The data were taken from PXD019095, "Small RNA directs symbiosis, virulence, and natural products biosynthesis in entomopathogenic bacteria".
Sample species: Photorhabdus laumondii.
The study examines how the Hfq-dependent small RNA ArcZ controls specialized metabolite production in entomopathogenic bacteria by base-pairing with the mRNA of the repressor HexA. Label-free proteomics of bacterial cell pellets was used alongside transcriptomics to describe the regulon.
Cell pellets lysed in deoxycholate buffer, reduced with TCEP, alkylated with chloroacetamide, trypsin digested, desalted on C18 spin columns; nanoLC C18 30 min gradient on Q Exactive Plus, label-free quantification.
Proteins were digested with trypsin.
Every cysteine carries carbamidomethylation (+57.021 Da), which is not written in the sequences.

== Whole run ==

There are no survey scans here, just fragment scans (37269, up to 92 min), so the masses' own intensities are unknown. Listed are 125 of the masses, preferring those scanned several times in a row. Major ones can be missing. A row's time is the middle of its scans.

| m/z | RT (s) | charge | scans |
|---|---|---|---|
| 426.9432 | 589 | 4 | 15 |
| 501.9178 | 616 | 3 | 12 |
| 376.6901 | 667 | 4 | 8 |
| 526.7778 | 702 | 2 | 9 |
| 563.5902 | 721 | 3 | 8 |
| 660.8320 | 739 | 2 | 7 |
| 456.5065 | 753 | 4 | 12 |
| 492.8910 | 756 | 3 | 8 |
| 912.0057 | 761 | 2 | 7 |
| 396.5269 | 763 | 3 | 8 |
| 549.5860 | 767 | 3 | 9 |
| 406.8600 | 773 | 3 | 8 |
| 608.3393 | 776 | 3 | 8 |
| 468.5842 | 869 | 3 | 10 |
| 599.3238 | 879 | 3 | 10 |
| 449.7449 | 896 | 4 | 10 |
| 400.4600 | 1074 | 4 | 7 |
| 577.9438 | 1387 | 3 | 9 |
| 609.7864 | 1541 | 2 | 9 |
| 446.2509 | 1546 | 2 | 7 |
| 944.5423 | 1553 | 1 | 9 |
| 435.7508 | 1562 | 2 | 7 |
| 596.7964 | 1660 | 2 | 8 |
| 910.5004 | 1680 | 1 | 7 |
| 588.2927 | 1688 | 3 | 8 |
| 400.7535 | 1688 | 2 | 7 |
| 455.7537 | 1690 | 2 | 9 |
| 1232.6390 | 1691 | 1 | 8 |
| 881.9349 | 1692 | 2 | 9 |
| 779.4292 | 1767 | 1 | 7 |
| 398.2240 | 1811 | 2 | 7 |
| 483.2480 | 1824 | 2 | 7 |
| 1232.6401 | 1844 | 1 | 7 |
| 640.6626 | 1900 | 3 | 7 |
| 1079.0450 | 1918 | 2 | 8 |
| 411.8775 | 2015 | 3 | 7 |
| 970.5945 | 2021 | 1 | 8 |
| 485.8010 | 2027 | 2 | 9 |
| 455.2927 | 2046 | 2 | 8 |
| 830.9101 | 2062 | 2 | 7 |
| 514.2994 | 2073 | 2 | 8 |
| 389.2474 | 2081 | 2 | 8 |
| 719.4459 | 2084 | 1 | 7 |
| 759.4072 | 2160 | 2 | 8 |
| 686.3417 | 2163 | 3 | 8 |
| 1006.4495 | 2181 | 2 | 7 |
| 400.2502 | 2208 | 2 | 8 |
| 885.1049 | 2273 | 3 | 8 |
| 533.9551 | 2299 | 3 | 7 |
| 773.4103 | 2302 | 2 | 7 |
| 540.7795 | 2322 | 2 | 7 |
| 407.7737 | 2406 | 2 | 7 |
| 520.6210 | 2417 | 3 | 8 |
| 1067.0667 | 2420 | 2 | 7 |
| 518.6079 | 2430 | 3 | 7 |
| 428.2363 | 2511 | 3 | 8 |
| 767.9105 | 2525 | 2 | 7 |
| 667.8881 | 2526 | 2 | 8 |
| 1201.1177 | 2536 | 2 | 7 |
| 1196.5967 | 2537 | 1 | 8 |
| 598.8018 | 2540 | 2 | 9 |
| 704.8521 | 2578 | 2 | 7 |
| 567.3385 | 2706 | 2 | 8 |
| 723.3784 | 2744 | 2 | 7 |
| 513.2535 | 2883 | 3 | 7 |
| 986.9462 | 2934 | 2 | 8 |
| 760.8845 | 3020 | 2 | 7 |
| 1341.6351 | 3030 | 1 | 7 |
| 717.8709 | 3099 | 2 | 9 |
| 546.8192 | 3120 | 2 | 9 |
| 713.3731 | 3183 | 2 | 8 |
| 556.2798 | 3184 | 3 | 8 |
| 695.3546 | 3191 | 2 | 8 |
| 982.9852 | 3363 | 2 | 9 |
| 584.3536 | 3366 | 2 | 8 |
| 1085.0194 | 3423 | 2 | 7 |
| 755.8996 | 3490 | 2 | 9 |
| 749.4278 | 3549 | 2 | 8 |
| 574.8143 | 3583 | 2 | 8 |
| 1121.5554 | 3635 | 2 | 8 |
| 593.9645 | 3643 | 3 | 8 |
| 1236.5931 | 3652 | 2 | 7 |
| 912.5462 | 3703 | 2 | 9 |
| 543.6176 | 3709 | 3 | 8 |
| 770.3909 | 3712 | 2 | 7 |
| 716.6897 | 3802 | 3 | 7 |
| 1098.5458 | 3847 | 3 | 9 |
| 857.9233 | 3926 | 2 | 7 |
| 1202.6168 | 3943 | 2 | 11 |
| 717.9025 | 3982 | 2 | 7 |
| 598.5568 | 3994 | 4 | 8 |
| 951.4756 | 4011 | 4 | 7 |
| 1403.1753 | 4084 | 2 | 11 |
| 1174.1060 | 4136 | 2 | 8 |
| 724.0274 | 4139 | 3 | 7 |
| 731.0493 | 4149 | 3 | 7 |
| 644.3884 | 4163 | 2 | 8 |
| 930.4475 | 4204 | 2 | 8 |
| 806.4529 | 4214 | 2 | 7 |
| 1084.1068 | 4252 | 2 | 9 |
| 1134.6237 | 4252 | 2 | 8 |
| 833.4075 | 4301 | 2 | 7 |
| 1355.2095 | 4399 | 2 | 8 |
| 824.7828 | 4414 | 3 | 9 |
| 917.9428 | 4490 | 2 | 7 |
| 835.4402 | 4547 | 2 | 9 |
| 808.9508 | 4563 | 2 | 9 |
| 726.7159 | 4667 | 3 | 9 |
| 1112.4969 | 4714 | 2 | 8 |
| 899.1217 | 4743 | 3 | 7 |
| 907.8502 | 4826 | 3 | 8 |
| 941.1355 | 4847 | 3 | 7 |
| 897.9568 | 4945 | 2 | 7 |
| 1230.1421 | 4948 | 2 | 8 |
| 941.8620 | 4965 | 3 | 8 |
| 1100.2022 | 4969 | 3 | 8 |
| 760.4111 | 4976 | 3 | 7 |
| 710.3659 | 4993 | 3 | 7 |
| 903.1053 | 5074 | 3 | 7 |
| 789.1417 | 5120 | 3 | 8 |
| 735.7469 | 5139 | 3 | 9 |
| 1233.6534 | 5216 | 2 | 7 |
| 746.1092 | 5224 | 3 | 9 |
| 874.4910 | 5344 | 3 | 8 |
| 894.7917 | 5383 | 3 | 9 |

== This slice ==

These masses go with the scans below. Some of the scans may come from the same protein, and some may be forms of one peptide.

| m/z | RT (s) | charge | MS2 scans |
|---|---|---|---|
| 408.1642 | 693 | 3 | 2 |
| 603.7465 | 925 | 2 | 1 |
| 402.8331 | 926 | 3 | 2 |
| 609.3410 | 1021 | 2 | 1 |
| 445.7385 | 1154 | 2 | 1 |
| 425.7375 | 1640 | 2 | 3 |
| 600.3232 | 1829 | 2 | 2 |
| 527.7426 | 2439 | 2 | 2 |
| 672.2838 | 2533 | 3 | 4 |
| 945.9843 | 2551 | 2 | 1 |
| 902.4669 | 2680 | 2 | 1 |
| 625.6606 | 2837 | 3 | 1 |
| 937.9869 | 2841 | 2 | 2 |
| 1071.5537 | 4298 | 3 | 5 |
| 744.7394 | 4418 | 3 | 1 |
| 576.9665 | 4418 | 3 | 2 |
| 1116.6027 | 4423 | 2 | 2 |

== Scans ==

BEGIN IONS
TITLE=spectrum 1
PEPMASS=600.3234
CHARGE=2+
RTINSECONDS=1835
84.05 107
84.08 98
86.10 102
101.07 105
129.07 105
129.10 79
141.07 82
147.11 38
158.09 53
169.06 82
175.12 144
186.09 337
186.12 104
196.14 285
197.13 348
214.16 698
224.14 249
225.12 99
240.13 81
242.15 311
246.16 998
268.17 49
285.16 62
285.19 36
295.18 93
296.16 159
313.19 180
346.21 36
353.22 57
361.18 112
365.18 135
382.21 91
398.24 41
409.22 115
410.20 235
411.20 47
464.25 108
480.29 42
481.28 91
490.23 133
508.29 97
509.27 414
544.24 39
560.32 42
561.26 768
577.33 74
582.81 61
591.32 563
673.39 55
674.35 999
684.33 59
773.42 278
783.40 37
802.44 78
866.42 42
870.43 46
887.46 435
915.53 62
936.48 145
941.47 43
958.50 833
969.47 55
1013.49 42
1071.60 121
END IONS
Labelled peaks: imm. E-18 84.05 | imm. L/I 86.10 | a1 101.07 | y1-17 158.09 | y1 175.12 | int AN 186.09 | a2 214.16 | b2-18 224.14 | b2-17 225.12 | b2 242.15 | y2 246.16 | int ANV 285.16 | a3 285.19 | b3-18 295.18 | b3-17 296.16 | b3 313.19 | y3 361.18 | int LANV 398.24 | b4-18 409.22 | b4-17 410.20 | b4-17+i 411.20 | y4 490.23 | b5-18 508.29 | b5-17 509.27 | y5-17 544.24 | y5 561.26 | parent-18^2 591.32 | y6 674.35 | y7 773.42 | y8-17 870.43 | y8 887.46 | b9-18 936.48 | y9-17 941.47 | y9 958.50
Candidate: QLANVIAEDAR
P(correct): 99%
Protein: Ribosome-recycling factor (frr, Q7N8P4)

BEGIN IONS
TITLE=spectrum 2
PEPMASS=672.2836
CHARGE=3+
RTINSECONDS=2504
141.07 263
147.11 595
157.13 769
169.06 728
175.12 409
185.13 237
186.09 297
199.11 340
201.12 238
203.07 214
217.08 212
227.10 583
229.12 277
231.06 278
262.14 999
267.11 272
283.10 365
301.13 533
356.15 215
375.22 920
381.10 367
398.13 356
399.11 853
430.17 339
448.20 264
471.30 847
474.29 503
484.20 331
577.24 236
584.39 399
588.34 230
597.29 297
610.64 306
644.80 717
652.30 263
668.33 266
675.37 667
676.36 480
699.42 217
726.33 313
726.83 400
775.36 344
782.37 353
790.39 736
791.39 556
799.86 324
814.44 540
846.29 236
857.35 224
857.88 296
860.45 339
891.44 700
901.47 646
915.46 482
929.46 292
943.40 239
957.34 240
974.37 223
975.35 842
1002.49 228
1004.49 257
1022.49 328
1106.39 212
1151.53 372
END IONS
Labelled peaks: none
Candidate: not identified
A peptide near this m/z would explain some peaks: EGNDFYHEMTDSNVLDK [z=3] - y1 147.11 | y2 262.14 | y3 375.22 | y4 474.29 | y5 588.34 | y6 675.37 | y7 790.39 | y8 891.44 | y9 1022.49 | y10 1151.53

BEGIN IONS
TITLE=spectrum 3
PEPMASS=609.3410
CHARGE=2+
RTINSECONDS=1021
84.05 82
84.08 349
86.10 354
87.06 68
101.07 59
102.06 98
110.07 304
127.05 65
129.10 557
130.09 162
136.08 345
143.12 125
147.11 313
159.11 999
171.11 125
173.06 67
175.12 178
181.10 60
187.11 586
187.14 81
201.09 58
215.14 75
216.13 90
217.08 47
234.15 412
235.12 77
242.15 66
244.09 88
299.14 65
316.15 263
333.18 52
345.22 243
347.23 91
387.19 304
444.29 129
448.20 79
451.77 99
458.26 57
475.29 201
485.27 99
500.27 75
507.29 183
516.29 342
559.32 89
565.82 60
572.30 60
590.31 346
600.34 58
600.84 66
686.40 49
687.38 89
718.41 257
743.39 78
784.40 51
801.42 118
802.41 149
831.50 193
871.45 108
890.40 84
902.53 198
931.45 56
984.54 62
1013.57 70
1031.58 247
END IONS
Labelled peaks: imm. E-18 84.05 | imm. K-17 84.08 | imm. L/I 86.10 | imm. Q 101.07 | imm. E 102.06 | y1-18 129.10 | y1-17 130.09 | y1 147.11 | a2 159.11 | b2 187.11 | int EA 201.09 | y2-18 216.13 | y2 234.15 | int QI 242.15 | int N(+0.98)Q 244.09 | b3 316.15 | y3 347.23 | b4 387.19 | y8^2 451.77 | y4-17 458.26 | y4 475.29 | int LKN(+0.98)Q 485.27 | b5 500.27 | y9-18^2 507.29 | y9^2 516.29 | y10^2 565.82 | y5-18 572.30 | y5 590.31 | parent-18^2 600.34 | parent-18^2+i 600.84 | y6 718.41 | b7 743.39 | y7 831.50 | b8 871.45 | y8 902.53 | b9 984.54 | y9-18 1013.57 | y9 1031.58
Candidate: SVEALKN(+0.98)QISK
P(correct): 99%
Protein: Ribosome-recycling factor (frr, Q7N8P4)

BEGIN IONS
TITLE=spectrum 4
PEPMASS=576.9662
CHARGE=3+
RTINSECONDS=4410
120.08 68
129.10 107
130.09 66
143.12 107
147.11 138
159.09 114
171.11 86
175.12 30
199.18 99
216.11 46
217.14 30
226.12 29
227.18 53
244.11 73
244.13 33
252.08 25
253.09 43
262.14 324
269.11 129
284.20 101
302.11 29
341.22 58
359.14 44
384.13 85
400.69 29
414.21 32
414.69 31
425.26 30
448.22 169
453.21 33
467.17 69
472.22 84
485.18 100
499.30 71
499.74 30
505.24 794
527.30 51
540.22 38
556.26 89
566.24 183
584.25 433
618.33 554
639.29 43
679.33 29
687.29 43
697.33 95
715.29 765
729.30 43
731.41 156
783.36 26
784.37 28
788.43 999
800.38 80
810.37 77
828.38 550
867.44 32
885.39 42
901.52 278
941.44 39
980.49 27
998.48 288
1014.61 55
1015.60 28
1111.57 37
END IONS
Labelled peaks: y1-18 129.10 | y1-17 130.09 | int LG-28 143.12 | y1 147.11 | imm. W 159.09 | int LG 171.11 | int LL-28 199.18 | int GW-28 216.11 | int LL 227.18 | int GW 244.11 | y2-18 244.13 | int HD 253.09 | y2 262.14 | b2 269.11 | int LLG 284.20 | int WD 302.11 | int GLLG 341.22 | int GWD 359.14 | b3 384.13 | b7^2 414.69 | y3 448.22 | int HDTV 453.21 | b4-18 467.17 | int LGWD 472.22 | b4 485.18 | b9^2 499.74 | y4 505.24 | a5 556.26 | b5-18 566.24 | b5 584.25 | y5 618.33 | a6 687.29 | b6 715.29 | y6 731.41 | y7 788.43 | a7 800.38 | b7-18 810.37 | b7 828.38 | y8 901.52 | b9 998.48 | y9 1014.61 | y9+i 1015.60 | b10 1111.57
Candidate: MHDTVMLLGLLGWDK
P(correct): 99%
Protein: 3,4-dihydroxyphenylacetate 2,3-dioxygenase (hpaD, A0A6L9JIJ2)

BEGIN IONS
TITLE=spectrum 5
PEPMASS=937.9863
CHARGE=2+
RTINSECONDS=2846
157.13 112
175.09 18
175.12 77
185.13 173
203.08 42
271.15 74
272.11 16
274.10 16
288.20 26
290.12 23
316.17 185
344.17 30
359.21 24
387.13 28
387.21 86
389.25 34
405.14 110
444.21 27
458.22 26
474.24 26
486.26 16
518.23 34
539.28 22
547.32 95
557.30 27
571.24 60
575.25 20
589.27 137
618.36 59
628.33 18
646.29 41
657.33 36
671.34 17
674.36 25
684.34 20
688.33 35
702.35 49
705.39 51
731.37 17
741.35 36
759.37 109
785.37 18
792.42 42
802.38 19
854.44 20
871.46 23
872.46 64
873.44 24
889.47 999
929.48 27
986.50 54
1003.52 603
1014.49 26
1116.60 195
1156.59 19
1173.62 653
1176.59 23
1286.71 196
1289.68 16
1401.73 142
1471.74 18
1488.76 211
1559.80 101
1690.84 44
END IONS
Labelled peaks: a2 157.13 | int MA-28 175.09 | y1 175.12 | b2 185.13 | int MA 203.08 | int MAS-18 272.11 | int ASD 274.10 | y2 288.20 | int MAS 290.12 | b3 316.17 | a4 359.21 | b4 387.21 | y3 389.25 | int MASD 405.14 | b5 474.24 | y5 547.32 | b6 589.27 | y6 618.36 | a7 674.36 | b7-18 684.34 | b7 702.35 | y7 705.39 | a8 731.37 | b8-18 741.35 | b8 759.37 | y8 792.42 | b9-18 854.44 | y9-18 871.46 | b9 872.46 | y9 889.47 | b10 986.50 | y10 1003.52 | y11 1116.60 | y12-17 1156.59 | y12 1173.62 | y13 1286.71 | y14 1401.73 | y15-17 1471.74 | y15 1488.76 | y16 1559.80 | y17 1690.84
Candidate: AIMASDLGLNPSSAGTTIR
P(correct): 99%
Protein: Ribosome-recycling factor (frr, Q7N8P4)

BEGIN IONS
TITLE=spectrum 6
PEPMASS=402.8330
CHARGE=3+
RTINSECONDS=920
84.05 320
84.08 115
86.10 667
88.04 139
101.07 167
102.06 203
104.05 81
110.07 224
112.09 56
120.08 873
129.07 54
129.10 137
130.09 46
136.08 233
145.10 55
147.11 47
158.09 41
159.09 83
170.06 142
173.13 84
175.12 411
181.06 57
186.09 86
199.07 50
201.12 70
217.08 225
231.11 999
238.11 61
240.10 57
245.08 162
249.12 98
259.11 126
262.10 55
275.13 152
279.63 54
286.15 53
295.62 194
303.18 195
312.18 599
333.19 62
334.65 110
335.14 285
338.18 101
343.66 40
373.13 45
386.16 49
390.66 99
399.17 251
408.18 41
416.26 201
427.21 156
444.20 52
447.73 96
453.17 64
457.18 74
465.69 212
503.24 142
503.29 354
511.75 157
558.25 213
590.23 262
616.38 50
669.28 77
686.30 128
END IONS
Labelled peaks: imm. E-18 84.05 | imm. D 88.04 | imm. Q 101.07 | a1 102.06 | imm. M 104.05 | imm. H 110.07 | imm. R-17 112.09 | imm. F 120.08 | y1-17 158.09 | y1 175.12 | a2 249.12 | b2-18 259.11 | y4^2 279.63 | y2 312.18 | y5-18^2 334.65 | y5-17^2 335.14 | y5^2 343.66 | int DEQ 373.13 | y6-18^2 399.17 | y6^2 408.18 | y3 427.21 | y7-17^2 457.18 | y7^2 465.69 | y4 558.25 | y5-17 669.28 | y5 686.30
Candidate: EFDEQMDHR
P(correct): 99%
Protein: 3,4-dihydroxyphenylacetate 2,3-dioxygenase (hpaD, A0A6L9JIJ2)
Probable co-eluting peptide: HHEADLSLQR [z=3] - b2 275.13 | y2 303.18 | y3 416.26 | y4 503.29 | b5 590.23 | y5 616.38

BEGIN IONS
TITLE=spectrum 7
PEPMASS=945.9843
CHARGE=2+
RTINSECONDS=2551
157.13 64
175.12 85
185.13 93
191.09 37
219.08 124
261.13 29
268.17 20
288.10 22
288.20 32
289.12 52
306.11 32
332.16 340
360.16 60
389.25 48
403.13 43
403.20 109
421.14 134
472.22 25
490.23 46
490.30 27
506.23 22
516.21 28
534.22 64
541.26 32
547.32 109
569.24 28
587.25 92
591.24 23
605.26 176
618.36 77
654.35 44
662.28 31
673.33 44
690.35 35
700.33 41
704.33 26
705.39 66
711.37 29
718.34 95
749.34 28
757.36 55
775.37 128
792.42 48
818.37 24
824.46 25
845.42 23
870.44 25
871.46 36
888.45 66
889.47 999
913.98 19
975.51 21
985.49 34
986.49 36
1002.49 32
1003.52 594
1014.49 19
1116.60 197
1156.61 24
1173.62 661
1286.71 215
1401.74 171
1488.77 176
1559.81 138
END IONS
Relative to scan 5, this peptide measures about 16.00 Da heavier. The peaks in common include scan 5's y9, y10, y11, y12, y13, y14, y15 and y16. Moved by the same mass: that scan's b3 to 332.16, b4 to 403.20, b5 to 490.23, b6 to 605.26, b7 to 718.34.
Labelled peaks: a2 157.13 | y1 175.12 | b2 185.13 | int M(+15.99)A-28 191.09 | int M(+15.99)A 219.08 | int IM(+15.99) 261.13 | b3-64 268.17 | int M(+15.99)AS-18 288.10 | y2 288.20 | int M(+15.99)AS 306.11 | b3 332.16 | y3 389.25 | b4 403.20 | int M(+15.99)ASD 421.14 | b5-18 472.22 | b5 490.23 | y4 490.30 | b6-64 541.26 | y5 547.32 | b6-18 587.25 | b6 605.26 | y6 618.36 | b7-64 654.35 | a7 690.35 | b7-18 700.33 | y7 705.39 | b8-64 711.37 | b7 718.34 | b8-18 757.36 | b8 775.37 | y8 792.42 | b9-64 824.46 | b9-18 870.44 | y9-18 871.46 | b9 888.45 | y9 889.47 | parent-64^2 913.98 | y10-17 986.49 | b10 1002.49 | y10 1003.52 | y11 1116.60 | y12 1173.62 | y13 1286.71 | y14 1401.74 | y15 1488.77 | y16 1559.81
Candidate: AIM(+15.99)ASDLGLNPSSAGTTIR
P(correct): 99%
Protein: Ribosome-recycling factor (frr, Q7N8P4)

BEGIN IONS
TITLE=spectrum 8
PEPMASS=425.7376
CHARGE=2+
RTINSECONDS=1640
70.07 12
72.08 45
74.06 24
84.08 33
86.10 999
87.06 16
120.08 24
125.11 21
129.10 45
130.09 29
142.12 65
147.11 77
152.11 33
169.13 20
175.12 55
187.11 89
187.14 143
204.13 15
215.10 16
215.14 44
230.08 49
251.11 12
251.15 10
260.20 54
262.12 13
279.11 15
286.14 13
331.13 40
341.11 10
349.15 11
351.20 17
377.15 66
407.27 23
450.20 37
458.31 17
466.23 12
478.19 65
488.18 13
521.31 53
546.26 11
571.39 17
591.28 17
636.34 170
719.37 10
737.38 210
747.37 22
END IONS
Labelled peaks: imm. T 74.06 | imm. K-17 84.08 | imm. L/I 86.10 | imm. N 87.06 | imm. F 120.08 | y1-18 129.10 | y1-17 130.09 | y1 147.11 | a2 187.14 | b2 215.14 | int DN 230.08 | y2 260.20 | int NF 262.12 | int TDN 331.13 | int DNF 377.15 | y3 407.27 | int TDNF 478.19 | y4 521.31 | b5 591.28 | y5 636.34 | y6-18 719.37 | y6 737.38
Candidate: LTDNFIK
P(correct): 99%
Protein: Ribosome-recycling factor (frr, Q7N8P4)

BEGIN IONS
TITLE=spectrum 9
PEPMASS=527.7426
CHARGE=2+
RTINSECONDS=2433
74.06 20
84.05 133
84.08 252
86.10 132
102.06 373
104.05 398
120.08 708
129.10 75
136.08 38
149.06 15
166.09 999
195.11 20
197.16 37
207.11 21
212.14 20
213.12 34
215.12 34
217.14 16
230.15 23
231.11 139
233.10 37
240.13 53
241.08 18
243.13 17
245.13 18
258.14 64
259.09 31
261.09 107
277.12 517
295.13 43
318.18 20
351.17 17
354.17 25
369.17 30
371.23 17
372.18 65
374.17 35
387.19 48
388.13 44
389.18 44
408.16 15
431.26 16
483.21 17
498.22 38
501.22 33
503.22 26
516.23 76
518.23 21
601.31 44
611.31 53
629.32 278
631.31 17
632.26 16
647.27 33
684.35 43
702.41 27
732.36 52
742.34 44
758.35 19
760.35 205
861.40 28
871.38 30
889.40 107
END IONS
Labelled peaks: imm. E-18 84.05 | imm. K-17 84.08 | imm. L/I 86.10 | imm. E 102.06 | imm. M 104.05 | imm. F 120.08 | y1 166.09 | int LM-28 217.14 | a2 230.15 | int ME-28 233.10 | b2-18 240.13 | int EE-18 241.08 | int EL 243.13 | int LM 245.13 | b2 258.14 | int EE 259.09 | int ME 261.09 | y2-18 277.12 | y2 295.13 | int EEL-18 354.17 | b3-18 369.17 | int EEL 372.18 | int ELM 374.17 | b3 387.19 | int EEE 388.13 | y3-18 408.16 | b4-18 498.22 | int EEEL 501.22 | int EELM 503.22 | b4 516.23 | a5 601.31 | b5-18 611.31 | b5 629.32 | a6 732.36 | b6-18 742.34 | b6 760.35 | a7 861.40 | b7-18 871.38 | b7 889.40
Candidate: KEEELMEF
P(correct): 99%
Protein: Ribosome-recycling factor (frr, Q7N8P4)

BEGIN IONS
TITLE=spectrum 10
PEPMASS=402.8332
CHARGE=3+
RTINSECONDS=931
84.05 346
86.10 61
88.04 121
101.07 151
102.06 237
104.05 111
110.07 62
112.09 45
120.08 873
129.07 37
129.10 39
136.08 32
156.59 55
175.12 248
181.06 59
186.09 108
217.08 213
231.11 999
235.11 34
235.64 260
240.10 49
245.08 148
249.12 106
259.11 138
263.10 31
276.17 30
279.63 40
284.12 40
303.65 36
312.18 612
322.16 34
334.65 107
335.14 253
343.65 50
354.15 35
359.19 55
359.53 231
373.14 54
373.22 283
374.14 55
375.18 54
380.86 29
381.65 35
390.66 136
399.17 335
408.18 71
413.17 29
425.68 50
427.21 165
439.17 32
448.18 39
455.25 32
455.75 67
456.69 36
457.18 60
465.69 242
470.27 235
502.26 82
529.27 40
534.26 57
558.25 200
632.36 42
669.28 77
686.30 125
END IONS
The same precursor as scan 6 and at about the same time. The peaks in common include that scan's y2, y3, y4, y4^2, y5, y5^2, y6^2 and y7^2.
Labelled peaks: imm. E-18 84.05 | imm. D 88.04 | imm. Q 101.07 | a1 102.06 | imm. M 104.05 | imm. H 110.07 | imm. R-17 112.09 | imm. F 120.08 | y2^2 156.59 | y1 175.12 | int DE-28 217.08 | int FD-28 235.11 | int DE 245.08 | a2 249.12 | b2-18 259.11 | int FD 263.10 | y4^2 279.63 | y2 312.18 | y5-18^2 334.65 | y5-17^2 335.14 | y5^2 343.65 | int DEQ 373.14 | b3-18 374.14 | y6-18^2 399.17 | y6^2 408.18 | y3 427.21 | y7-18^2 456.69 | y7-17^2 457.18 | y7^2 465.69 | y4 558.25 | y5-17 669.28 | y5 686.30
Candidate: EFDEQMDHR
P(correct): 99%
Protein: 3,4-dihydroxyphenylacetate 2,3-dioxygenase (hpaD, A0A6L9JIJ2)

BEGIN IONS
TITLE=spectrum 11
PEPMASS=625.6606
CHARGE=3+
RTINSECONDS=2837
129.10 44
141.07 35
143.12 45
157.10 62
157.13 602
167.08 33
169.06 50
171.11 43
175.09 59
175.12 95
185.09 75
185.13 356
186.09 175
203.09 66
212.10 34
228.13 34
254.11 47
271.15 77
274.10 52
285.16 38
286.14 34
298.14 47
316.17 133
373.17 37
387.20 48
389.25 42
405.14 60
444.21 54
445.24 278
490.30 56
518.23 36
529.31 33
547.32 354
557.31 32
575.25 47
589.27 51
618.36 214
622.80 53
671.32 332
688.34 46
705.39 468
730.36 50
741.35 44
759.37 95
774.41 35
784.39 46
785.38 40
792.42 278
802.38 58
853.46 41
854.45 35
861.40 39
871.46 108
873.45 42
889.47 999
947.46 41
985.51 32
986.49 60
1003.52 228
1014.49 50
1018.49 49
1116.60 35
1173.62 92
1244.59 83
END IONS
The same neutral mass as scan 5, at another charge and at about the same time. Recurring here: scan 5's y5, y6, y7, y8, y9, y10, y11 and y12.
Labelled peaks: int LG-28 143.12 | int PS-28 157.10 | a2 157.13 | int PS-18 167.08 | int LG 171.11 | int MA-28 175.09 | y1 175.12 | int PS 185.09 | b2 185.13 | int MA 203.09 | int NP 212.10 | int LN 228.13 | int ASD 274.10 | int GLN 285.16 | int DLG 286.14 | b3 316.17 | int SDLG 373.17 | y3 389.25 | int MASD 405.14 | y9^2 445.24 | y4 490.30 | y5-18 529.31 | y5 547.32 | b6 589.27 | y6 618.36 | y7 705.39 | b8 759.37 | y8-18 774.41 | y8 792.42 | b9-18 854.45 | y9-18 871.46 | y9 889.47 | y10-18 985.51 | b10 986.49 | y10 1003.52 | y11 1116.60 | y12 1173.62
Candidate: AIMASDLGLNPSSAGTTIR
P(correct): 99%
Protein: Ribosome-recycling factor (frr, Q7N8P4)

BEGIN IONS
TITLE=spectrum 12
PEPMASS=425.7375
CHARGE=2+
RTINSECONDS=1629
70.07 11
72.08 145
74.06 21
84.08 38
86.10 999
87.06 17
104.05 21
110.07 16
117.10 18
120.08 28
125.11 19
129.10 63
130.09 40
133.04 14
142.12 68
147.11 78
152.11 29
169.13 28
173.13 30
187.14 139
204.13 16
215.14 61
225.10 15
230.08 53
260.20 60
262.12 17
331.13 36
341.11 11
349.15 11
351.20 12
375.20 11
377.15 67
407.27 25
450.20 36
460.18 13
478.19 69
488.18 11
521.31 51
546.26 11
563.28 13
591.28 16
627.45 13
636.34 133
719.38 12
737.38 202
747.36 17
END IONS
Same precursor as scan 8 and at about the same time. Recurring here: that scan's b2, b5, y1, y2, y3, y4, y5 and y6.
Labelled peaks: imm. T 74.06 | imm. K-17 84.08 | imm. L/I 86.10 | imm. N 87.06 | imm. F 120.08 | y1-18 129.10 | y1-17 130.09 | y1 147.11 | a2 187.14 | b2 215.14 | int DN 230.08 | y2 260.20 | int NF 262.12 | int TDN 331.13 | int NFI 375.20 | int DNF 377.15 | y3 407.27 | int TDNF 478.19 | y4 521.31 | a5 563.28 | b5 591.28 | y5 636.34 | y6-18 719.38 | y6 737.38
Candidate: LTDNFIK
P(correct): 99%
Protein: Ribosome-recycling factor (frr, Q7N8P4)

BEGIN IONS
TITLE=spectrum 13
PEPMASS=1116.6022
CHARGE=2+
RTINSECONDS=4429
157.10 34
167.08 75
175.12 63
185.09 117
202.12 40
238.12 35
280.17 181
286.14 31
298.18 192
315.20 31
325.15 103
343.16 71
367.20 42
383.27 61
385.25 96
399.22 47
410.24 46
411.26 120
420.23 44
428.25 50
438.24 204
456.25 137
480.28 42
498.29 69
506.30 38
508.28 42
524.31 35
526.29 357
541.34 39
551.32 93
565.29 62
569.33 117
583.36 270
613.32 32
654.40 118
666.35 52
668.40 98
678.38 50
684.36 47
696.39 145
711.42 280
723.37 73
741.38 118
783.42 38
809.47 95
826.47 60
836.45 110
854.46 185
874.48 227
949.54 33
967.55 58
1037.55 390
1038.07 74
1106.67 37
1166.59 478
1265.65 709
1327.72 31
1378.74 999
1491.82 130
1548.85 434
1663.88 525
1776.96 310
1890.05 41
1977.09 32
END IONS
Labelled peaks: int SP-28 157.10 | int SP-18 167.08 | y1 175.12 | int SP 185.09 | b3-18 238.12 | int PSL-18 280.17 | int LDG 286.14 | int PSL 298.18 | b4-18 325.15 | b4 343.16 | int APTP 367.20 | int GIIV 383.27 | y3 385.25 | int LLDG 399.22 | int PSLL 411.26 | a5 428.25 | b5-18 438.24 | b5 456.25 | int PSLLD 526.29 | a6 541.34 | b6-18 551.32 | b6 569.33 | y6 654.40 | b7-18 666.35 | b7 684.36 | y7 711.42 | b8-18 723.37 | b8 741.38 | a9 826.47 | b9-18 836.45 | b9 854.46 | y8 874.48 | b10-18 949.54 | b10 967.55 | y9 1037.55 | y10 1166.59 | y11 1265.65 | y12 1378.74 | y13 1491.82 | y14 1548.85 | y15 1663.88 | y16 1776.96 | y17 1890.05
Candidate: ASPSLLDGIIVEYYGAPTPLR
P(correct): 99%
Protein: Ribosome-recycling factor (frr, Q7N8P4)

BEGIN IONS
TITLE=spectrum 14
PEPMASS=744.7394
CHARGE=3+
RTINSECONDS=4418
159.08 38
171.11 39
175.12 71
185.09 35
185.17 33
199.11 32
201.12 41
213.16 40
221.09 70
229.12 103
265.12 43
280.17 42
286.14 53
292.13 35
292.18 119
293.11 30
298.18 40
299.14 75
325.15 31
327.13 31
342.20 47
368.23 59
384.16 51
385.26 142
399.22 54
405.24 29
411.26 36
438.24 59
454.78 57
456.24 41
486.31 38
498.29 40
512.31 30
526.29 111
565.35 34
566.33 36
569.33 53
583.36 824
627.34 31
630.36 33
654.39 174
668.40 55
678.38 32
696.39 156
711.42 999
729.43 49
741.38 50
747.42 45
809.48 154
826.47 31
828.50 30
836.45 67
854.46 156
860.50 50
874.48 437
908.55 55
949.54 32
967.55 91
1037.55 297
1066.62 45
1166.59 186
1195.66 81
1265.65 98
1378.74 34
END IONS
Same neutral mass as scan 13, in a different charge state and at about the same time. The peaks in common include that scan's y3, y6, y7, y8, y9, y10, y11 and y12.
Labelled peaks: b2 159.08 | int GI 171.11 | y1 175.12 | int SP 185.09 | int IV-28 185.17 | int PT 199.11 | int SL 201.12 | int IV 213.16 | int YG 221.09 | int LD 229.12 | int EY-28 265.12 | int PSL-18 280.17 | int LDG 286.14 | int YGA 292.13 | y5^2 292.18 | int EY 293.11 | int PSL 298.18 | int YY-28 299.14 | b4-18 325.15 | int YY 327.13 | int LLD 342.20 | y3-17 368.23 | int YYG 384.16 | y3 385.26 | int LLDG 399.22 | int PSLL 411.26 | b5-18 438.24 | b5 456.24 | y4 486.31 | int PSLLD 526.29 | y5-18 565.35 | y5-17 566.33 | b6 569.33 | y5 583.36 | y6 654.39 | y7 711.42 | b8 741.38 | a9 826.47 | b9-18 836.45 | b9 854.46 | y8 874.48 | b10-18 949.54 | b10 967.55 | y9 1037.55 | b11 1066.62 | y10 1166.59 | b12 1195.66 | y11 1265.65 | y12 1378.74
Candidate: ASPSLLDGIIVEYYGAPTPLR
P(correct): 99%
Protein: Ribosome-recycling factor (frr, Q7N8P4)

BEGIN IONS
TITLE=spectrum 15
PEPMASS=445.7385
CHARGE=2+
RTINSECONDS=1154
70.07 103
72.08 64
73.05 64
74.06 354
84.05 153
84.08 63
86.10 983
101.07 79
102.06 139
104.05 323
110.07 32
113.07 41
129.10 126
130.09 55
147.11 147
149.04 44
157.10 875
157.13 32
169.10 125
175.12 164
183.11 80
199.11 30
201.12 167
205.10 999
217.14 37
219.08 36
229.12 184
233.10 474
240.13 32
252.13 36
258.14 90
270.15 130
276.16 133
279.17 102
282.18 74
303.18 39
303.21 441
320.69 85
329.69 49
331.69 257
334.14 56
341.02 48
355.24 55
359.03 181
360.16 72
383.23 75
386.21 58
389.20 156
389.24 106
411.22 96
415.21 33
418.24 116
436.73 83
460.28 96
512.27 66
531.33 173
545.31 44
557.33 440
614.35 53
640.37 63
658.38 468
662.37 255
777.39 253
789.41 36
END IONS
Labelled peaks: imm. P 70.07 | a1 74.06 | imm. E-18 84.05 | imm. K-17 84.08 | imm. L/I 86.10 | imm. E 102.06 | imm. M 104.05 | y1-18 129.10 | y1-17 130.09 | y1 147.11 | int PA 169.10 | int TP 199.11 | a2 205.10 | b2 233.10 | int TPA-18 252.13 | y2-18 258.14 | int TPA 270.15 | y2 276.16 | y5^2 279.17 | int PAI 282.18 | y6-18^2 320.69 | y6^2 329.69 | b3 334.14 | int TPAI 383.23 | y7-18^2 386.21 | y3 389.24 | int PAIE 411.22 | parent-18^2 436.73 | y4 460.28 | y5 557.33 | y6-18 640.37 | y6 658.38 | y7 789.41
Candidate: TMTPAIEK
P(correct): 99%
Protein: Ribosome-recycling factor (frr, Q7N8P4)

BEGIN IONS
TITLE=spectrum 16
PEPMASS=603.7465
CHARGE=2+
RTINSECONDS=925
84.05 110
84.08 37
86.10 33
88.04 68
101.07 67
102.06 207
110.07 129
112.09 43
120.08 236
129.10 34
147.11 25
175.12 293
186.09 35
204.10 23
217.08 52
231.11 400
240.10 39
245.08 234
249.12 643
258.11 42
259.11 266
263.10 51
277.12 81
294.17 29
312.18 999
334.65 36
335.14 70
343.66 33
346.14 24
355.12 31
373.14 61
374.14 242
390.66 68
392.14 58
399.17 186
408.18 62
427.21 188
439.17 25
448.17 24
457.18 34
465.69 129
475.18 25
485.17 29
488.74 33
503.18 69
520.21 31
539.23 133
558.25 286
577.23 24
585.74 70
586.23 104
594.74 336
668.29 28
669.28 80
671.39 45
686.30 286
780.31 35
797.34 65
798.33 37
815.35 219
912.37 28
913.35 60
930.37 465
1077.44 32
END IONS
Same neutral mass as scan 10, in a different charge state and at about the same time. Shared peaks include scan 10's y1, y2, y3, y4, y5, y5^2, y6^2 and y7^2.
Labelled peaks: imm. E-18 84.05 | imm. D 88.04 | imm. Q 101.07 | a1 102.06 | imm. H 110.07 | imm. R-17 112.09 | imm. F 120.08 | y1 175.12 | int DE-28 217.08 | int EQ-18 240.10 | int DE 245.08 | a2 249.12 | int EQ 258.11 | b2-18 259.11 | int FD 263.10 | b2 277.12 | y2-18 294.17 | y2 312.18 | y5-18^2 334.65 | y5-17^2 335.14 | y5^2 343.66 | int DEQ-18 355.12 | int DEQ 373.14 | b3-18 374.14 | b3 392.14 | y6-18^2 399.17 | y6^2 408.18 | y3 427.21 | y7-17^2 457.18 | y7^2 465.69 | b4-18 503.18 | int FDEQ 520.21 | y8^2 539.23 | y4 558.25 | parent-18^2 594.74 | y5-18 668.29 | y5-17 669.28 | y5 686.30 | y6-18 797.34 | y6-17 798.33 | y6 815.35 | y7-18 912.37 | y7-17 913.35 | y7 930.37 | y8 1077.44
Candidate: EFDEQMDHR
P(correct): 99%
Protein: 3,4-dihydroxyphenylacetate 2,3-dioxygenase (hpaD, A0A6L9JIJ2)

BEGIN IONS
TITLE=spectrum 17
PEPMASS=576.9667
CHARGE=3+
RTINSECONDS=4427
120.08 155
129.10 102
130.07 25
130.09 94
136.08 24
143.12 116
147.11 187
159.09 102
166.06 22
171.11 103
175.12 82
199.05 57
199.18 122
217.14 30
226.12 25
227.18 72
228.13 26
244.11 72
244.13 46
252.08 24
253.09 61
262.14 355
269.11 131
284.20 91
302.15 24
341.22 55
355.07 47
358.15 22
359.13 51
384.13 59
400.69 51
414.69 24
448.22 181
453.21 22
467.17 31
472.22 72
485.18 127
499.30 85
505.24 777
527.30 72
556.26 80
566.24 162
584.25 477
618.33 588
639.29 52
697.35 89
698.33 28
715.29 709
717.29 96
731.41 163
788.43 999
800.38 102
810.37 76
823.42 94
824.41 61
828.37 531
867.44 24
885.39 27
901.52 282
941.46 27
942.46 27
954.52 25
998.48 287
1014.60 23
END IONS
Same precursor as scan 4 and at about the same time. The peaks in common include that scan's y2, y3, y4, y5, y6, y7, y8 and y9.
Labelled peaks: y1-18 129.10 | y1-17 130.09 | int LG-28 143.12 | y1 147.11 | imm. W 159.09 | int LG 171.11 | int LL-28 199.18 | int LL 227.18 | int GW 244.11 | y2-18 244.13 | int HD 253.09 | y2 262.14 | b2 269.11 | int LLG 284.20 | int GLLG 341.22 | b6^2 358.15 | int GWD 359.13 | b3 384.13 | b7^2 414.69 | y3 448.22 | int HDTV 453.21 | b4-18 467.17 | int LGWD 472.22 | b4 485.18 | y4 505.24 | a5 556.26 | b5-18 566.24 | b5 584.25 | y5 618.33 | b6 715.29 | y6 731.41 | y7 788.43 | a7 800.38 | b7-18 810.37 | b7 828.37 | y8 901.52 | b8 941.46 | b8+i 942.46 | b9 998.48 | y9 1014.60
Candidate: MHDTVMLLGLLGWDK
P(correct): 99%
Protein: 3,4-dihydroxyphenylacetate 2,3-dioxygenase (hpaD, A0A6L9JIJ2)

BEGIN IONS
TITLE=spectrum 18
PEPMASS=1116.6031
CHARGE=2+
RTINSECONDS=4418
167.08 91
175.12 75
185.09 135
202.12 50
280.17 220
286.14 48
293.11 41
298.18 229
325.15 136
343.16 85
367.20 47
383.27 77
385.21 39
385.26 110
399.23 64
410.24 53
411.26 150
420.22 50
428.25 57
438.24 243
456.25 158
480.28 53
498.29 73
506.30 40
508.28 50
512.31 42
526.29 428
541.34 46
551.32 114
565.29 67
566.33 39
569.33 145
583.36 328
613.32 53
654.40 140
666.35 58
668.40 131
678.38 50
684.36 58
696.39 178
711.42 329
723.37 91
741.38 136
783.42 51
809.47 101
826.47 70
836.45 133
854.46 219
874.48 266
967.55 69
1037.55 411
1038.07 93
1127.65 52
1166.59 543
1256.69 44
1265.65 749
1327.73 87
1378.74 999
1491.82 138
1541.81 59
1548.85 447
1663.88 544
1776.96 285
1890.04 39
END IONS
Same precursor as scan 13 and at about the same time. Shared peaks include that scan's y10, y11, y12, y13, y14, y15, y16 and y17.
Labelled peaks: int SP-18 167.08 | y1 175.12 | int SP 185.09 | int PSL-18 280.17 | int LDG 286.14 | int PSL 298.18 | b4-18 325.15 | b4 343.16 | int APTP 367.20 | int GIIV 383.27 | int SPSL 385.21 | y3 385.26 | int LLDG 399.23 | int PSLL 411.26 | a5 428.25 | b5-18 438.24 | b5 456.25 | int PSLLD 526.29 | a6 541.34 | b6-18 551.32 | y5-17 566.33 | b6 569.33 | y6 654.40 | b7-18 666.35 | b7 684.36 | y7 711.42 | b8-18 723.37 | b8 741.38 | a9 826.47 | b9-18 836.45 | b9 854.46 | y8 874.48 | b10 967.55 | y9 1037.55 | y10 1166.59 | y11 1265.65 | y12 1378.74 | y13 1491.82 | y14 1548.85 | y15 1663.88 | y16 1776.96 | y17 1890.04
Candidate: ASPSLLDGIIVEYYGAPTPLR
P(correct): 99%
Protein: Ribosome-recycling factor (frr, Q7N8P4)
Probable co-eluting peptide: EYLEGVDVAEGELVVLENVR [z=2] - b2 293.11 | y10 1127.65 | y11 1256.69 | y12 1327.73 | y14 1541.81

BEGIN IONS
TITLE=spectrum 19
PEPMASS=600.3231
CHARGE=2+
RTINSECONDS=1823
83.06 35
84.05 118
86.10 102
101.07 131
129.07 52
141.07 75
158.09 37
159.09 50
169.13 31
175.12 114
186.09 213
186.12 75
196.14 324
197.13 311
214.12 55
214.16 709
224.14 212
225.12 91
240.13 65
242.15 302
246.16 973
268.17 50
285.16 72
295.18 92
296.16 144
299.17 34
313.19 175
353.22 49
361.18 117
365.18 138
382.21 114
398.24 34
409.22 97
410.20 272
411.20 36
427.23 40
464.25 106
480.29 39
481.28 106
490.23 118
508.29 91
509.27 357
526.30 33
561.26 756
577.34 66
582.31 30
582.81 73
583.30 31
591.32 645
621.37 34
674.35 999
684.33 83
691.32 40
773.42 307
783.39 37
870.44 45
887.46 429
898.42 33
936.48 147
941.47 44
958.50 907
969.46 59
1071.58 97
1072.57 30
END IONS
Same precursor as scan 1 and at about the same time. Recurring here: that scan's y2, y3, y4, y5, y6, y7, y8 and y9.
Labelled peaks: imm. E-18 84.05 | imm. L/I 86.10 | a1 101.07 | y1-17 158.09 | y1 175.12 | int AN 186.09 | int NV-28 186.12 | int NV 214.12 | a2 214.16 | b2-18 224.14 | b2-17 225.12 | b2 242.15 | y2 246.16 | int ANV 285.16 | b3-18 295.18 | b3-17 296.16 | int LAN 299.17 | b3 313.19 | y3 361.18 | int LANV 398.24 | b4-18 409.22 | b4-17 410.20 | b4-17+i 411.20 | b4 427.23 | y4 490.23 | b5-18 508.29 | b5-17 509.27 | b5 526.30 | y5 561.26 | parent-18^2 591.32 | b6-18 621.37 | y6 674.35 | y7 773.42 | y8-17 870.44 | y8 887.46 | b9-18 936.48 | y9-17 941.47 | y9 958.50 | y10 1071.58 | y10+i 1072.57
Candidate: QLANVIAEDAR
P(correct): 99%
Protein: Ribosome-recycling factor (frr, Q7N8P4)

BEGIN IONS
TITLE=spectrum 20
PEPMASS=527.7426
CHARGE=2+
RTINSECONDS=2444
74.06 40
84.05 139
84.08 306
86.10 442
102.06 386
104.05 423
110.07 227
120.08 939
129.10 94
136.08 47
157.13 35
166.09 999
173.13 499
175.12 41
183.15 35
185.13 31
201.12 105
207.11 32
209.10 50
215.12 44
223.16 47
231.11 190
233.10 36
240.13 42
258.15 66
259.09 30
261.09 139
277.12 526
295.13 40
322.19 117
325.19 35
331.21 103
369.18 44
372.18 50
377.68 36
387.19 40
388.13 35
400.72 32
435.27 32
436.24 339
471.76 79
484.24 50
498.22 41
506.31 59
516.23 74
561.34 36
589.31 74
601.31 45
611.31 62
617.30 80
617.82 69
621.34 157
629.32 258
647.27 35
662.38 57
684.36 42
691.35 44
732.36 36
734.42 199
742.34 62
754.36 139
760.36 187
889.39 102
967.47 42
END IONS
The same precursor as scan 9 and at about the same time. Shared peaks include scan 9's b2, b3, b4, b5, b6, b7, y1 and y2.
Labelled peaks: imm. E-18 84.05 | imm. K-17 84.08 | imm. L/I 86.10 | imm. E 102.06 | imm. M 104.05 | imm. F 120.08 | y1 166.09 | int ME-28 233.10 | b2-18 240.13 | b2 258.15 | int EE 259.09 | int ME 261.09 | y2-18 277.12 | y2 295.13 | b3-18 369.18 | int EEL 372.18 | b3 387.19 | int EEE 388.13 | b4-18 498.22 | b4 516.23 | a5 601.31 | b5 629.32 | a6 732.36 | b6-18 742.34 | b6 760.36 | b7 889.39
Candidate: KEEELMEF
P(correct): 99%
Protein: Ribosome-recycling factor (frr, Q7N8P4)

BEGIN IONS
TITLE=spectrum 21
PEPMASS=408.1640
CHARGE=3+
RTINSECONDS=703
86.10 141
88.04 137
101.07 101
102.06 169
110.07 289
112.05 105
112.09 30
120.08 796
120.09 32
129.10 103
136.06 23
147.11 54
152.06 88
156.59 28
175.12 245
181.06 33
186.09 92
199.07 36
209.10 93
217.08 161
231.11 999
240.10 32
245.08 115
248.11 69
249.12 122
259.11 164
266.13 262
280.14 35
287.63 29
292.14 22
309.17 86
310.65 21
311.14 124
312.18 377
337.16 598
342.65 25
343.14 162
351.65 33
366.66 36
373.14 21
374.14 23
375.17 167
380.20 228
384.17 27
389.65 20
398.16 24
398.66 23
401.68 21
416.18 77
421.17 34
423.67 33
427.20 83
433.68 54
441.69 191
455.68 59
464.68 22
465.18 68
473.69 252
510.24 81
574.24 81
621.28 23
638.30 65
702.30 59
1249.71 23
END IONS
Relative to scan 16, the neutral mass is about 15.99 Da heavier. Recurring here: scan 16's y1, y2 and y3. Moved by the same mass, divided by the ion's charge: that scan's y4 to 574.24, y5 to 702.30, y5^2 to 351.65, y6^2 to 416.18, y7^2 to 473.69.
Labelled peaks: imm. D 88.04 | imm. Q 101.07 | a1 102.06 | imm. H 110.07 | imm. R-17 112.09 | imm. F 120.08 | y2^2 156.59 | y1 175.12 | a2 249.12 | b2-18 259.11 | y4^2 287.63 | y2 312.18 | y5-18^2 342.65 | y5-17^2 343.14 | y5^2 351.65 | int DEQ 373.14 | b3-18 374.14 | y6-64^2 384.17 | y6^2 416.18 | y3 427.20 | y7-64^2 441.69 | y7-18^2 464.68 | y7-17^2 465.18 | y7^2 473.69 | y4-64 510.24 | y4 574.24 | y5-64 638.30 | y5 702.30
Candidate: EFDEQM(+15.99)DHR
P(correct): 99%
Protein: 3,4-dihydroxyphenylacetate 2,3-dioxygenase (hpaD, A0A6L9JIJ2)

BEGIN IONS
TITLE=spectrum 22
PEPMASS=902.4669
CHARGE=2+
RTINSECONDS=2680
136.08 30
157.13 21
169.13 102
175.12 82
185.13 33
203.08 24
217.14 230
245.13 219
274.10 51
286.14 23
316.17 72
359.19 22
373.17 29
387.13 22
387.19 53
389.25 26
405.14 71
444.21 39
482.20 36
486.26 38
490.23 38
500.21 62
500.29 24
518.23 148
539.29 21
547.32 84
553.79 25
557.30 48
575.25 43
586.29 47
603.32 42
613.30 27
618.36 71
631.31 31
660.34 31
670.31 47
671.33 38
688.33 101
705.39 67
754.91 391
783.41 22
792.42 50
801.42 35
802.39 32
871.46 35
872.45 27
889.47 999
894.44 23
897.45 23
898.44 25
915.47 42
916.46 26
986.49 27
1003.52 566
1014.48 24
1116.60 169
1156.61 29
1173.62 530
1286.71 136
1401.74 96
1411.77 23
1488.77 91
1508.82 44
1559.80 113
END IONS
Compared with scan 5, the neutral mass is about 71.04 Da lighter. Recurring here: scan 5's y9, y10, y11, y12, y13, y14, y15 and y16. Shifted by that mass: scan 5's b3 to 245.13 (b2 here), b4 to 316.17 (b3 here), b6 to 518.23 (b5 here), b7 to 631.31 (b6 here), b8 to 688.33 (b7 here).
Labelled peaks: y1 175.12 | int MA 203.08 | a2 217.14 | b2 245.13 | int ASD 274.10 | int DLG 286.14 | b3 316.17 | int SDLG 373.17 | int ASDL 387.19 | y3 389.25 | int MASD 405.14 | a5 490.23 | b5-18 500.21 | b5 518.23 | y5 547.32 | a6 603.32 | b6-18 613.30 | y6 618.36 | b6 631.31 | a7 660.34 | b7 688.33 | y7 705.39 | b8-18 783.41 | y8 792.42 | b8 801.42 | y9-18 871.46 | y9-17 872.45 | y9 889.47 | b9-18 897.45 | b9-18+i 898.44 | b9 915.47 | b9+i 916.46 | y10-17 986.49 | y10 1003.52 | y11 1116.60 | y12-17 1156.61 | y12 1173.62 | y13 1286.71 | y14 1401.74 | y15 1488.77 | y16 1559.80
Candidate: IMASDLGLNPSSAGTTIR
P(correct): 99%
Protein: Ribosome-recycling factor (frr, Q7N8P4)

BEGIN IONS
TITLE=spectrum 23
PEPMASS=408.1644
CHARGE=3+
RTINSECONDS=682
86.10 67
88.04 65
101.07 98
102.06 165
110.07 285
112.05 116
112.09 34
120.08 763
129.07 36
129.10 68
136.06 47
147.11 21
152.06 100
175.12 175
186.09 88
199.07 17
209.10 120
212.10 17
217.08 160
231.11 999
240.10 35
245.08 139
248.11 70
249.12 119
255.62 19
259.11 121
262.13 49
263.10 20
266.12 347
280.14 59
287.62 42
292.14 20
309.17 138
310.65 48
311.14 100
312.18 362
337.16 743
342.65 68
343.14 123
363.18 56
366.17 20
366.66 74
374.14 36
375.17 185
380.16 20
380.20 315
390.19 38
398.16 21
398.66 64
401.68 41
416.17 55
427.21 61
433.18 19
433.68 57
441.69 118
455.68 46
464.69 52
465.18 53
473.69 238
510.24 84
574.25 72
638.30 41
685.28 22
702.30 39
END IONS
Same precursor as scan 21 and at about the same time. The peaks in common include scan 21's y1, y2, y3, y4, y4^2, y5, y6^2 and y7^2.
Labelled peaks: imm. D 88.04 | imm. Q 101.07 | a1 102.06 | imm. H 110.07 | imm. R-17 112.09 | imm. F 120.08 | y1 175.12 | a2 249.12 | y4-64^2 255.62 | b2-18 259.11 | y4^2 287.62 | y2 312.18 | y5-18^2 342.65 | y5-17^2 343.14 | b3-18 374.14 | y6^2 416.17 | y3 427.21 | y7-64^2 441.69 | y7-18^2 464.69 | y7-17^2 465.18 | y7^2 473.69 | y4-64 510.24 | y4 574.25 | y5-64 638.30 | y5-17 685.28 | y5 702.30
Candidate: EFDEQM(+15.99)DHR
P(correct): 99%
Protein: 3,4-dihydroxyphenylacetate 2,3-dioxygenase (hpaD, A0A6L9JIJ2)

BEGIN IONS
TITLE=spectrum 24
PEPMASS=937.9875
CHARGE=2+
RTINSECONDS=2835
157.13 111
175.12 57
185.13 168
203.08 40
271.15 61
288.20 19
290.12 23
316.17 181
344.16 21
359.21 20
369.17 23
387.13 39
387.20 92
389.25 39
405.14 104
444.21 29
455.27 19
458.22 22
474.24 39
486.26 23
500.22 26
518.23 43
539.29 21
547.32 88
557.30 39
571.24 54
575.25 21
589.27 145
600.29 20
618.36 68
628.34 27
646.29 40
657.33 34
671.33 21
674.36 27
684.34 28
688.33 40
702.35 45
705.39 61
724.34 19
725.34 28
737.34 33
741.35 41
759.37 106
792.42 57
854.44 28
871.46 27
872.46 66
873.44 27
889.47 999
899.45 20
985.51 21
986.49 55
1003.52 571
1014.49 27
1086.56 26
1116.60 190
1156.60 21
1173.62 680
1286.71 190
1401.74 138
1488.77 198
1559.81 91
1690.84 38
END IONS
The same neutral mass as scan 11, at another charge and at about the same time. Shared peaks include that scan's y5, y6, y7, y8, y9, y10, y11 and y12.
Labelled peaks: a2 157.13 | y1 175.12 | b2 185.13 | int MA 203.08 | y2 288.20 | int MAS 290.12 | b3 316.17 | a4 359.21 | b4 387.20 | y3 389.25 | int MASD 405.14 | b5 474.24 | y5 547.32 | b6 589.27 | y6 618.36 | a7 674.36 | b7-18 684.34 | b7 702.35 | y7 705.39 | b8-18 741.35 | b8 759.37 | y8 792.42 | b9-18 854.44 | y9-18 871.46 | b9 872.46 | y9 889.47 | y10-18 985.51 | b10 986.49 | y10 1003.52 | y11 1116.60 | y12-17 1156.60 | y12 1173.62 | y13 1286.71 | y14 1401.74 | y15 1488.77 | y16 1559.81 | y17 1690.84
Candidate: AIMASDLGLNPSSAGTTIR
P(correct): 99%
Protein: Ribosome-recycling factor (frr, Q7N8P4)

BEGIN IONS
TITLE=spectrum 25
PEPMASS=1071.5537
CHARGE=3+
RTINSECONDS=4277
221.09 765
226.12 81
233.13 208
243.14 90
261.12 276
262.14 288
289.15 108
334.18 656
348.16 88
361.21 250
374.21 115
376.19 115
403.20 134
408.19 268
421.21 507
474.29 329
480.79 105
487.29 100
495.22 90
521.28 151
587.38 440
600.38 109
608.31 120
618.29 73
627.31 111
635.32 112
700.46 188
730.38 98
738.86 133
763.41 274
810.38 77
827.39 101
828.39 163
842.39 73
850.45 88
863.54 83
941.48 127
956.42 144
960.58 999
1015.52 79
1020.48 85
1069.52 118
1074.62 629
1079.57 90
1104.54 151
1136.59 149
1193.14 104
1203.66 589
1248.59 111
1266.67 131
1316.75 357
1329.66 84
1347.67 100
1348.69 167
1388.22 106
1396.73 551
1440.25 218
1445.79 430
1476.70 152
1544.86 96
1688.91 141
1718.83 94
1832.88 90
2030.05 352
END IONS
Labelled peaks: none
Candidate: no confident match
A peptide near this m/z would explain some peaks: GYLSPYFINKPENGSVELENPYILLVDK [z=3] - b2 221.09 | y2 262.14 | b3 334.18 | y3 361.21 | b4 421.21 | y4 474.29 | y5 587.38 | y6 700.46 | b7 828.39 | b8 941.48 | y8 960.58 | y9 1074.62 | y10 1203.66 | y11 1316.75 | y12 1445.79 | y13 1544.86 | y15 1688.91

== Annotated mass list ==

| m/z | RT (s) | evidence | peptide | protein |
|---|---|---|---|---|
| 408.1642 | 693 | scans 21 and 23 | EFDEQM(+15.99)DHR | hpaD |
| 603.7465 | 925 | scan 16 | EFDEQMDHR | hpaD |
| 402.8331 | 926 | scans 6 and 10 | EFDEQMDHR | hpaD |
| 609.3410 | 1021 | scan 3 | SVEALKN(+0.98)QISK | frr |
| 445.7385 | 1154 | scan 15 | TMTPAIEK | frr |
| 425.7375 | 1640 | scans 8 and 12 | LTDNFIK | frr |
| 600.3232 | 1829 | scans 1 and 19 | QLANVIAEDAR | frr |
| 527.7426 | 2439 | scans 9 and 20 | KEEELMEF | frr |
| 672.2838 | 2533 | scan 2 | unknown | - |
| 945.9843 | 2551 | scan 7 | AIM(+15.99)ASDLGLNPSSAGTTIR | frr |
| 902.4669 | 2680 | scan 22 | IMASDLGLNPSSAGTTIR | frr |
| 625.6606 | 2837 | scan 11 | AIMASDLGLNPSSAGTTIR | frr |
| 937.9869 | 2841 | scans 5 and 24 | AIMASDLGLNPSSAGTTIR | frr |
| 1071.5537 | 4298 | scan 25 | unknown | - |
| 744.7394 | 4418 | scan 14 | ASPSLLDGIIVEYYGAPTPLR | frr |
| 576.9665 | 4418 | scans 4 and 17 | MHDTVMLLGLLGWDK | hpaD |
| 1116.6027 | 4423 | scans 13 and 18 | ASPSLLDGIIVEYYGAPTPLR | frr |

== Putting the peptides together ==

- Scans 1, 3, 5, 7, 8, 9, 11, 12, 13, 14, 15, 18, 19, 20, 22 and 24: 8 peptides of Ribosome-recycling factor (frr, Q7N8P4). These scans cover residues 16-26, 32-63, 73-99, 163-169 and 178-185 of its 185 residues.
- Scans 4, 6, 10, 16, 17, 21 and 23: 2 peptides of 3,4-dihydroxyphenylacetate 2,3-dioxygenase (hpaD, A0A6L9JIJ2). These scans cover residues 203-211 and 241-255 of its 292 residues.